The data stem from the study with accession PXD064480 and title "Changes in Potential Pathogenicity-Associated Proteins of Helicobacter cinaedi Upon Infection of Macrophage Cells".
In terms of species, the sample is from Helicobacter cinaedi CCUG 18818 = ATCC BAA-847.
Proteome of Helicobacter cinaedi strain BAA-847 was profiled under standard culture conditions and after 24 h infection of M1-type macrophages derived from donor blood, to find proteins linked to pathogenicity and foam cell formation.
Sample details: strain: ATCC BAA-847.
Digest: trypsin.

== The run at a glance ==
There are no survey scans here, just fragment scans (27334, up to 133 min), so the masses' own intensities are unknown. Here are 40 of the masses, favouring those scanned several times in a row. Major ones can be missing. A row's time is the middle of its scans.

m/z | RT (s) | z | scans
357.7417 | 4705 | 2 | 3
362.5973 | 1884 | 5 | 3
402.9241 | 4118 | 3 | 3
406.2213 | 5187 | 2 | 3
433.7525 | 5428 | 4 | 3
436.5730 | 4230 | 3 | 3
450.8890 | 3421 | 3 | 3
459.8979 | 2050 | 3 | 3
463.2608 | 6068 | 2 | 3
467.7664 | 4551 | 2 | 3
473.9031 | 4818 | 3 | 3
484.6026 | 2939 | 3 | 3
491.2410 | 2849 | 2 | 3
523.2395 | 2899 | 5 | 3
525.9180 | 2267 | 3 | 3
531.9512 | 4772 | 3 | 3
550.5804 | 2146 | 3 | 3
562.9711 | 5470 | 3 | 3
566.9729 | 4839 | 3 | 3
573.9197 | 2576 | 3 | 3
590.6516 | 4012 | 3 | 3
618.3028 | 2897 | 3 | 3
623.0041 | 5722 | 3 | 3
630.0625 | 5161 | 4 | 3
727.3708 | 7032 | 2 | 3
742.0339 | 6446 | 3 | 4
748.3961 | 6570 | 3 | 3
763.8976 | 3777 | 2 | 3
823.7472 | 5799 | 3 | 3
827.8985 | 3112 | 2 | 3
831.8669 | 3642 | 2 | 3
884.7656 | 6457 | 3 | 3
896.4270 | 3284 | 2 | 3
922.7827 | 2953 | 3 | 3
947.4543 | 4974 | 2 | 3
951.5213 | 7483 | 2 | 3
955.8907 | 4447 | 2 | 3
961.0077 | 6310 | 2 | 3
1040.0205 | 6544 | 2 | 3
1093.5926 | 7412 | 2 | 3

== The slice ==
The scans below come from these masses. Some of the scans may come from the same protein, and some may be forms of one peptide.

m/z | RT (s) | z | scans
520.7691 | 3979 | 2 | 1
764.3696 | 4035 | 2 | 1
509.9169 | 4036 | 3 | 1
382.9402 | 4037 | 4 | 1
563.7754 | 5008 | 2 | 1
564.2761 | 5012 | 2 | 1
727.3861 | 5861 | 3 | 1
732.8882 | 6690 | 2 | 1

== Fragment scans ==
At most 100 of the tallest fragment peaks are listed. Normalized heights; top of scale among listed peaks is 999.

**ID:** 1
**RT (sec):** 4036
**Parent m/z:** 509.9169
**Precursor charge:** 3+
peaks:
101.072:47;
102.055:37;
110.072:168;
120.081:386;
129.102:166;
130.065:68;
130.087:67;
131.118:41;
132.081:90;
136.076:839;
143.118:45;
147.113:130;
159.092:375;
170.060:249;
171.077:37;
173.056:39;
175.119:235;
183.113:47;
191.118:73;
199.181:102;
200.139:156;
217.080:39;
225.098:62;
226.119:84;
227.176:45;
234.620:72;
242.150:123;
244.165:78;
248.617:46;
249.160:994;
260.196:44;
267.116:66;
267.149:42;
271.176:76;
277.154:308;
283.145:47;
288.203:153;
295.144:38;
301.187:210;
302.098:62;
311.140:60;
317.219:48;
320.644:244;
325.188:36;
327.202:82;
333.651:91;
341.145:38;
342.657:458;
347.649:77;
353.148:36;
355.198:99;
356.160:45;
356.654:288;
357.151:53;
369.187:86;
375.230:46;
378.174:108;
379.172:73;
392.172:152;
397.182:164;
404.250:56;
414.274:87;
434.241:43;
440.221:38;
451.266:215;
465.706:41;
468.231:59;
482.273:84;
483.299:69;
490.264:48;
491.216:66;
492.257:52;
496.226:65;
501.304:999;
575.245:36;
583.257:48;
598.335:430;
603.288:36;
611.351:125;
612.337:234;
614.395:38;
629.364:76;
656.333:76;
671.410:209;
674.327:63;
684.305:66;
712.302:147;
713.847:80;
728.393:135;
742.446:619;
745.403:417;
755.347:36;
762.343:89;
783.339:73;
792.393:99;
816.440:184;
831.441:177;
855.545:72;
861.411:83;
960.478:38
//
First choice: TDDRSHAFFYIR
Assignment confidence: very high, 99%
Lower-ranked matches: -
Fragment assignments: 175.119: y1 +R, 288.203: y2 +I, 451.266: y3 +Y, 598.335: y4 +F, 745.403: y5 +F, 816.440: y6 +A, 656.333: y10(2+), 713.847: y11(2+) +D, 217.080: b2 +TD, 575.245: b5 +DRS, 712.302: b6 +H, 356.654: b6(2+), 783.339: b7 +A, 392.172: b7(2+), 465.706: b8(2+) +F, 271.176: y2-NH3, 434.241: y3-NH3, 347.649: b6-H2O(2+), 684.305: a6, 755.347: a7, 496.226: internal-DRSH, 110.072: immonium H, 120.081: immonium F, 136.076: immonium Y
Probably co-isolated: YIIQPSGLK (2+), giving 147.113: y1, 260.196: y2, 277.154: b2, 317.219: y3, 404.250: y4, 501.304: y5, 629.364: y6, 742.446: y7

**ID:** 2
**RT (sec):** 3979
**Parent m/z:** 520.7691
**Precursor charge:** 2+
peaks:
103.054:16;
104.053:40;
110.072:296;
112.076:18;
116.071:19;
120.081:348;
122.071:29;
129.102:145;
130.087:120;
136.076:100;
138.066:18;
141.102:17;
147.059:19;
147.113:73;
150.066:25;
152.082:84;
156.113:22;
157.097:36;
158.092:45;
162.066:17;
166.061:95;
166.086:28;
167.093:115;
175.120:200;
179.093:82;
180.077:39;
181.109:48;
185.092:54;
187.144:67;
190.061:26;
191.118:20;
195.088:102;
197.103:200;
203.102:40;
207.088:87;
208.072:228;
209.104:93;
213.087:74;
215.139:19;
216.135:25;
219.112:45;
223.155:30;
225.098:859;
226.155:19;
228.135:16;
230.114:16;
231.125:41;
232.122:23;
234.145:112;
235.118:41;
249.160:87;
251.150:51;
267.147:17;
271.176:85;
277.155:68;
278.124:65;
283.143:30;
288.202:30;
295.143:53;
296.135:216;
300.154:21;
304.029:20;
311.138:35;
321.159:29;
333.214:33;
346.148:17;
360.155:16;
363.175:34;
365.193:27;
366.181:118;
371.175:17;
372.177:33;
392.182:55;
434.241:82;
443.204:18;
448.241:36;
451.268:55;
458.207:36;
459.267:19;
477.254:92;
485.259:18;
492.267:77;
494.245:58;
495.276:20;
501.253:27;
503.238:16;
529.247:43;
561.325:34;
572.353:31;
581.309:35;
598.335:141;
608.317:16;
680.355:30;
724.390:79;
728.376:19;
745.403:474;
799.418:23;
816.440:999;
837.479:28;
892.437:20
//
Against scan 1, the neutral mass is about 487.21 Da lighter. The peaks in common include that scan's y1, y2, y3, y4, y5 and y6. Shifted by that mass: that scan's b6 to 225.098 (b2 here), b7 to 296.135 (b3 here).
First choice: SHAFFYIR
Assignment confidence: very high, 99%
Lower-ranked matches: -
Fragment assignments: 175.120: y1 +R, 288.202: y2 +I, 451.268: y3 +Y, 598.335: y4 +F, 745.403: y5 +F, 816.440: y6 +A, 477.254: y7(2+) +H, 225.098: b2 +SH, 296.135: b3 +A, 443.204: b4 +F, 158.092: y1-NH3, 271.176: y2-NH3, 434.241: y3-NH3, 581.309: y4-NH3, 728.376: y5-NH3, 799.418: y6-NH3, 207.088: b2-H2O, 278.124: b3-H2O, 197.103: a2, 181.109: internal-HA-CO, 191.118: internal-AF-CO, 209.104: internal-HA, 219.112: internal-AF, 249.160: internal-YI-CO, 267.147: internal-FF-CO, 277.155: internal-YI, 283.143: internal-FY-CO, 295.143: internal-FF, 311.138: internal-FY, 366.181: internal-AFF, 458.207: internal-FFY, 503.238: internal-HAFF, 529.247: internal-AFFY, 110.072: immonium H, 120.081: immonium F, 136.076: immonium Y
Probably co-isolated: TTIYIDVSK (2+), giving 147.113: y1, 203.102: b2, 234.145: y2, 333.214: y3, 448.241: y4, 561.325: y5, 724.390: y6

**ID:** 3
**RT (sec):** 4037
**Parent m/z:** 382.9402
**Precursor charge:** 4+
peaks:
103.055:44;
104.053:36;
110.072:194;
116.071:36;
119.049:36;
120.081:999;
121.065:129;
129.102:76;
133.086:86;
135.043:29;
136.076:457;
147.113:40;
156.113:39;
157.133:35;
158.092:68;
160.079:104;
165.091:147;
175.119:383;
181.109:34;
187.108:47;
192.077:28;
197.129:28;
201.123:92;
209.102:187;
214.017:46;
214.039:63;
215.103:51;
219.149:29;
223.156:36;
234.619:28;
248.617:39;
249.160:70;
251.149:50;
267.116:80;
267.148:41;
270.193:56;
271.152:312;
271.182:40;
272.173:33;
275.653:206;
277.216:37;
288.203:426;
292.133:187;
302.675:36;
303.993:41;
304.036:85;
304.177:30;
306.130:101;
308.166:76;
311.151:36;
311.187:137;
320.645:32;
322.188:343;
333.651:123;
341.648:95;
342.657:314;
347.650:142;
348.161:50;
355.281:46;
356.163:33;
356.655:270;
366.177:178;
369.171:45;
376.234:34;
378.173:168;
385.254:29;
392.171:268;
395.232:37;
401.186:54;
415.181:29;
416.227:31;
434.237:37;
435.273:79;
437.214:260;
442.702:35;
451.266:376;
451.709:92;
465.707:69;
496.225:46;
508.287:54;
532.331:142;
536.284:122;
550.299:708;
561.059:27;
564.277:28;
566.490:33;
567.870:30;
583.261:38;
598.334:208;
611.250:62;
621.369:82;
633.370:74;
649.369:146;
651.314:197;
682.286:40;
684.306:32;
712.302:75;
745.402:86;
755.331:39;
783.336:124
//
First choice: TDDRSHAFFYIR at M+1
Assignment confidence: very high, 99%
Lower-ranked matches: -
Fragment assignments: 175.119: y1 +R, 288.203: y2 +I, 451.266: y3 +Y, 598.334: y4 +F, 745.402: y5 +F, 712.302: b6, 356.655: b6(2+), 783.336: b7 +A, 392.171: b7(2+), 465.707: b8(2+) +F, 158.092: y1-NH3, 270.193: y2-H2O, 434.237: y3-NH3, 347.650: b6-H2O(2+), 684.306: a6, 496.225: internal-DRSH, 110.072: immonium H, 120.081: immonium F, 136.076: immonium Y

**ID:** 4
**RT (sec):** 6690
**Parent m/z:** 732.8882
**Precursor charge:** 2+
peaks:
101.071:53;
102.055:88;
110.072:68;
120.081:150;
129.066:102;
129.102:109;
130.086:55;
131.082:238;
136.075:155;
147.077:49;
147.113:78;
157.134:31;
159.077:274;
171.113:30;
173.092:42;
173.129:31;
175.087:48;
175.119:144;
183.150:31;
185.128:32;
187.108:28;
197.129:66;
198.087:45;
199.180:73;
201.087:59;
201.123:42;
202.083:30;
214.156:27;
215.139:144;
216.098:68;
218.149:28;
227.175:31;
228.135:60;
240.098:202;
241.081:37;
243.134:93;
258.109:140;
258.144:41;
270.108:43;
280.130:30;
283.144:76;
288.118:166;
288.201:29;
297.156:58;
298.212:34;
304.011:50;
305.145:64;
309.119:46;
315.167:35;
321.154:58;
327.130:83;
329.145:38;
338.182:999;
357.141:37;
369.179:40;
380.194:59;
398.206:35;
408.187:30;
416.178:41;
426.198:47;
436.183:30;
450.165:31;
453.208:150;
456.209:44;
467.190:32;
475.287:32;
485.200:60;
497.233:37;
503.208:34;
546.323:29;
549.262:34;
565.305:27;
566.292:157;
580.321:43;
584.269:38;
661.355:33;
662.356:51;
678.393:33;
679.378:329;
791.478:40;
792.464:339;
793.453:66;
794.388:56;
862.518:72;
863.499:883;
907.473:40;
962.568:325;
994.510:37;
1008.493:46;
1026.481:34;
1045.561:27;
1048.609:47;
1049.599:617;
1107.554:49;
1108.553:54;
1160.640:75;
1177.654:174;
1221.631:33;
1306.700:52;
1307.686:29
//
First choice: SAEQSVALLLN(deam)YR
Assignment confidence: very high, 99%
Lower-ranked matches: -
Fragment assignments: 175.119: y1 +R, 338.182: y2 +Y, 453.208: y3 +N(deam), 566.292: y4 +L, 679.378: y5 +L, 792.464: y6 +L, 863.499: y7 +A, 962.568: y8 +V, 1049.599: y9 +S, 1177.654: y10 +Q, 1306.700: y11 +E, 159.077: b2 +SA, 288.118: b3 +E, 416.178: b4 +Q, 503.208: b5 +S, 321.154: y2-NH3, 436.183: y3-NH3, 549.262: y4-NH3, 662.356: y5-NH3, 1160.640: y10-NH3, 270.108: b3-H2O, 485.200: b5-H2O, 584.269: b6-H2O, 131.082: a2, 157.134: internal-AL-CO, 171.113: internal-VA, 173.092: internal-AE-CO, 185.128: internal-AL, 187.108: internal-SV, 198.087: internal-QS-H2O, 199.180: internal-LL-CO, 201.087: internal-AE, 216.098: internal-QS, 227.175: internal-LL, 240.098: internal-EQ-H2O, 258.109: internal-EQ, 258.144: internal-SVA, 297.156: internal-QSV-H2O, 298.212: internal-ALL, 315.167: internal-QSV, 329.145: internal-AEQ, 101.071: immonium Q, 102.055: immonium E, 136.075: immonium Y

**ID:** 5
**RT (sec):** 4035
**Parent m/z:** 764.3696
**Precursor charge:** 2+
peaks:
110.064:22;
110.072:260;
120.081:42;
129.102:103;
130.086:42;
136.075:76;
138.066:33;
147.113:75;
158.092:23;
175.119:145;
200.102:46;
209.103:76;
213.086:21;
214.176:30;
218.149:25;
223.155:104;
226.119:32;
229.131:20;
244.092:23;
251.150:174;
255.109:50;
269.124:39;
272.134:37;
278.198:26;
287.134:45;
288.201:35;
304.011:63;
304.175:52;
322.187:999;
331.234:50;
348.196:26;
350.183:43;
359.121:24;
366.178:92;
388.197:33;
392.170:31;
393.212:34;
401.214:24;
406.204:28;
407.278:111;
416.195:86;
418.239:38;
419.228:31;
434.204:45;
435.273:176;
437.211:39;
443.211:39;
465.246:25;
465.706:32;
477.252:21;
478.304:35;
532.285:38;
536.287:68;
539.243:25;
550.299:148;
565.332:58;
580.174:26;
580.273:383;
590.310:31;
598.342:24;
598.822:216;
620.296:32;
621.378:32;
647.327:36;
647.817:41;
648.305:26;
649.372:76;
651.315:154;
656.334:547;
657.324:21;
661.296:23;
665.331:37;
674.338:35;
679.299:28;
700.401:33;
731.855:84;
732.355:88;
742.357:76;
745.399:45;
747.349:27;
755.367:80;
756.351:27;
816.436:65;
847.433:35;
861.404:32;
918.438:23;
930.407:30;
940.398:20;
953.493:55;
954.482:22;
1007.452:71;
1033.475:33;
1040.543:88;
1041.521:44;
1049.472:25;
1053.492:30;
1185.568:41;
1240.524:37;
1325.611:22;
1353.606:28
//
Same neutral mass as scan 1, at another charge and at about the same time. The peaks in common include scan 1's b7(2+), b8(2+), y1, y2, y4, y5, y6 and y10(2+).
First choice: TDDRSHAFFYIR
Assignment confidence: very high, 99%
Lower-ranked matches: -
Fragment assignments: 175.119: y1 +R, 288.201: y2 +I, 598.342: y4 +FY, 745.399: y5 +F, 816.436: y6 +A, 953.493: y7 +H, 477.252: y7(2+), 1040.543: y8 +S, 598.822: y9(2+) +R, 656.334: y10(2+) +D, 392.170: b7(2+), 930.407: b8 +F, 465.706: b8(2+), 539.243: b9(2+) +F, 1240.524: b10 +Y, 1353.606: b11 +I, 158.092: y1-NH3, 590.310: y9-NH3(2+), 647.327: y10-H2O(2+), 647.817: y10-NH3(2+), 755.367: prec-H2O(2+), 366.178: internal-AFF, 110.072: immonium H, 120.081: immonium F, 136.075: immonium Y

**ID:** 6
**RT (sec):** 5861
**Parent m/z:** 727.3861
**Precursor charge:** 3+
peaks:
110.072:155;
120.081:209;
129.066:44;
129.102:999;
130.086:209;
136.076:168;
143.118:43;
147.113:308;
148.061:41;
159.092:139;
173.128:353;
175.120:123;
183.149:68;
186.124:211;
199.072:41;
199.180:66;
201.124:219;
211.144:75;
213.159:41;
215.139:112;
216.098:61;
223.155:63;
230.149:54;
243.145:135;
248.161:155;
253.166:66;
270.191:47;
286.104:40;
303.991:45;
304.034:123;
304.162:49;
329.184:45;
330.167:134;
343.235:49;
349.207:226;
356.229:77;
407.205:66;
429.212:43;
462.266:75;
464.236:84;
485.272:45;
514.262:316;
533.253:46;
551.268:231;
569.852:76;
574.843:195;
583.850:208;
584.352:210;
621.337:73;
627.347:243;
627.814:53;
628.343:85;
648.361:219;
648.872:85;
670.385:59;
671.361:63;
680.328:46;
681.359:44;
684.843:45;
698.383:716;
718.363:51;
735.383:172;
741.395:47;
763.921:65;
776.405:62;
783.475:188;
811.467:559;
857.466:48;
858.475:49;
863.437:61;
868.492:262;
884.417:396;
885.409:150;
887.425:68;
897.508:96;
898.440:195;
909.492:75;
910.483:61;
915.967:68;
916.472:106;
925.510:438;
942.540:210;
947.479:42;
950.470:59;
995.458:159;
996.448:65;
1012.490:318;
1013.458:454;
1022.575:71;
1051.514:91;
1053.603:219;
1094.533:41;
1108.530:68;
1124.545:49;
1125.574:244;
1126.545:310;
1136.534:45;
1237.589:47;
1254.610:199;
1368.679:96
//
First choice: IREDIAIGGKLEWFSDTTK at M+1
Assignment confidence: very high, 99%
Lower-ranked matches: -
Fragment assignments: 147.113: y1 +K, 248.161: y2 +T, 349.207: y3 +T, 464.236: y4 +D, 551.268: y5 +S, 884.417: y7 +WF, 1013.458: y8 +E, 1126.545: y9 +L, 627.814: y10(2+) +K, 1368.679: y12 +GG, 684.843: y12(2+), 270.191: b2 +IR, 514.262: b4 +ED, 627.347: b5 +I, 698.383: b6 +A, 811.467: b7 +I, 868.492: b8 +G, 925.510: b9 +G, 1053.603: b10 +K, 583.850: b11(2+) +L, 648.361: b12(2+) +E, 915.967: b16(2+), 129.102: y1-H2O, 130.086: y1-NH3, 230.149: y2-H2O, 533.253: y5-H2O, 680.328: y6-H2O, 995.458: y8-H2O, 1108.530: y9-H2O, 253.166: b2-NH3, 681.359: b6-NH3, 574.843: b11-H2O(2+), 670.385: a6, 783.475: a7, 186.124: internal-GK, 243.145: internal-GGK, 356.229: internal-IGGK, 429.212: internal-LEW, 120.081: immonium F, 159.092: immonium W, 584.352: b11(2+) isotope, 916.472: b16(2+) isotope

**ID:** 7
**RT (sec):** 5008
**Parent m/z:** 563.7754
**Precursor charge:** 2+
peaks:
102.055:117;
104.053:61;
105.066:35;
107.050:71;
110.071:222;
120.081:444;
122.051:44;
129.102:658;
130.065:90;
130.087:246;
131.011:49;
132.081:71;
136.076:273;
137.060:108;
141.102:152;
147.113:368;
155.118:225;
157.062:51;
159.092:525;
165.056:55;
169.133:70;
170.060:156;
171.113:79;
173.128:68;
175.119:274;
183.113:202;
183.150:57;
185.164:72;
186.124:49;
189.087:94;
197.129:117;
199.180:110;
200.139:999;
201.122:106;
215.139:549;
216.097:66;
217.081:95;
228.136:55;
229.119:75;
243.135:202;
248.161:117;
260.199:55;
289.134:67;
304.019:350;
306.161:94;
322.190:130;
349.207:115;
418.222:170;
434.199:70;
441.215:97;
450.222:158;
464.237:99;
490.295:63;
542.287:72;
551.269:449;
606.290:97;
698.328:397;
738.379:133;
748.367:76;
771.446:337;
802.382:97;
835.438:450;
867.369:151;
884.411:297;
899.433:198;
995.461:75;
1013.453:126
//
First choice: LEWFSDTTK
Assignment confidence: very high, 99%
Lower-ranked matches: -
Fragment assignments: 147.113: y1 +K, 248.161: y2 +T, 349.207: y3 +T, 464.237: y4 +D, 551.269: y5 +S, 698.328: y6 +F, 884.411: y7 +W, 1013.453: y8 +E, 243.135: b2 +LE, 129.102: y1-H2O, 130.087: y1-NH3, 434.199: y7-NH3(2+), 995.461: y8-H2O, 215.139: a2, 102.055: immonium E, 120.081: immonium F, 159.092: immonium W

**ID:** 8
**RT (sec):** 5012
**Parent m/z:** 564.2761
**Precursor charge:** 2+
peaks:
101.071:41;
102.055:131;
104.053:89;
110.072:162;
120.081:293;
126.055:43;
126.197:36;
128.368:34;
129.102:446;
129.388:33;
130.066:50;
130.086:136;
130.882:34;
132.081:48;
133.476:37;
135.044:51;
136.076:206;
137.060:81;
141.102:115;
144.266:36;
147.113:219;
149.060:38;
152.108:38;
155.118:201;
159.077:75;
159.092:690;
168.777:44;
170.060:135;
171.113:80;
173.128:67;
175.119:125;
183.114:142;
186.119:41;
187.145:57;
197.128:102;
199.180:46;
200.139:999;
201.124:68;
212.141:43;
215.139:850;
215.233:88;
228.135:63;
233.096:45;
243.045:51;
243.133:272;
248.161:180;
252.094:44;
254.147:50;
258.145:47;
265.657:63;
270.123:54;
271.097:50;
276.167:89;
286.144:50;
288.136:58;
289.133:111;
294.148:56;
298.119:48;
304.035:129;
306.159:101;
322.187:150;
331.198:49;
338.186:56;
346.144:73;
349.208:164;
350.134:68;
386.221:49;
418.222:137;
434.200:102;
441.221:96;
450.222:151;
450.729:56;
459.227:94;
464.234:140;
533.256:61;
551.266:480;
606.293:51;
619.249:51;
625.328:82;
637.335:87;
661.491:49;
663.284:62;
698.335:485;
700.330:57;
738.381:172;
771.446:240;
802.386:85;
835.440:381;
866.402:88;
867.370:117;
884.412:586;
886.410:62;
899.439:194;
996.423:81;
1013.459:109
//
First choice: LEWFSDTTK at M+1
Assignment confidence: very high, 99%
Lower-ranked matches: -
Fragment assignments: 147.113: y1 +K, 248.161: y2 +T, 349.208: y3 +T, 464.234: y4 +D, 551.266: y5 +S, 698.335: y6 +F, 884.412: y7 +W, 1013.459: y8 +E, 243.133: b2 +LE, 129.102: y1-H2O, 130.086: y1-NH3, 331.198: y3-H2O, 533.256: y5-H2O, 866.402: y7-H2O, 434.200: y7-NH3(2+), 996.423: y8-NH3, 215.139: a2, 350.134: internal-FSD, 102.055: immonium E, 120.081: immonium F, 159.092: immonium W

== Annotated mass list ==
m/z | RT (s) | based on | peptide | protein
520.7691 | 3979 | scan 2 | SHAFFYIR | Outer membrane protein (A0AAI8QHQ9)
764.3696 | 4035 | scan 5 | TDDRSHAFFYIR | Outer membrane protein (A0AAI8QHQ9)
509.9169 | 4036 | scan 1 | TDDRSHAFFYIR | Outer membrane protein (A0AAI8QHQ9)
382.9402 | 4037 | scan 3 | TDDRSHAFFYIR at M+1 | Outer membrane protein (A0AAI8QHQ9)
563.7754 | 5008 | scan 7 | LEWFSDTTK | Outer membrane protein (A0AAI8QHQ9)
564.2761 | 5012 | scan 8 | LEWFSDTTK at M+1 | Outer membrane protein (A0AAI8QHQ9)
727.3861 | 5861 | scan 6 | IREDIAIGGKLEWFSDTTK at M+1 | Outer membrane protein (A0AAI8QHQ9)
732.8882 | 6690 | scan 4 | SAEQSVALLLN(deam)YR | Outer membrane protein (A0AAI8QHQ9)

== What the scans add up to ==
- Scans 1, 2, 3, 4, 5, 6, 7 and 8: 5 peptides of Outer membrane protein (HCBAA847_1840, A0AAI8QHQ9). These scans cover residues 373-404 and 431-442 of its 445 residues.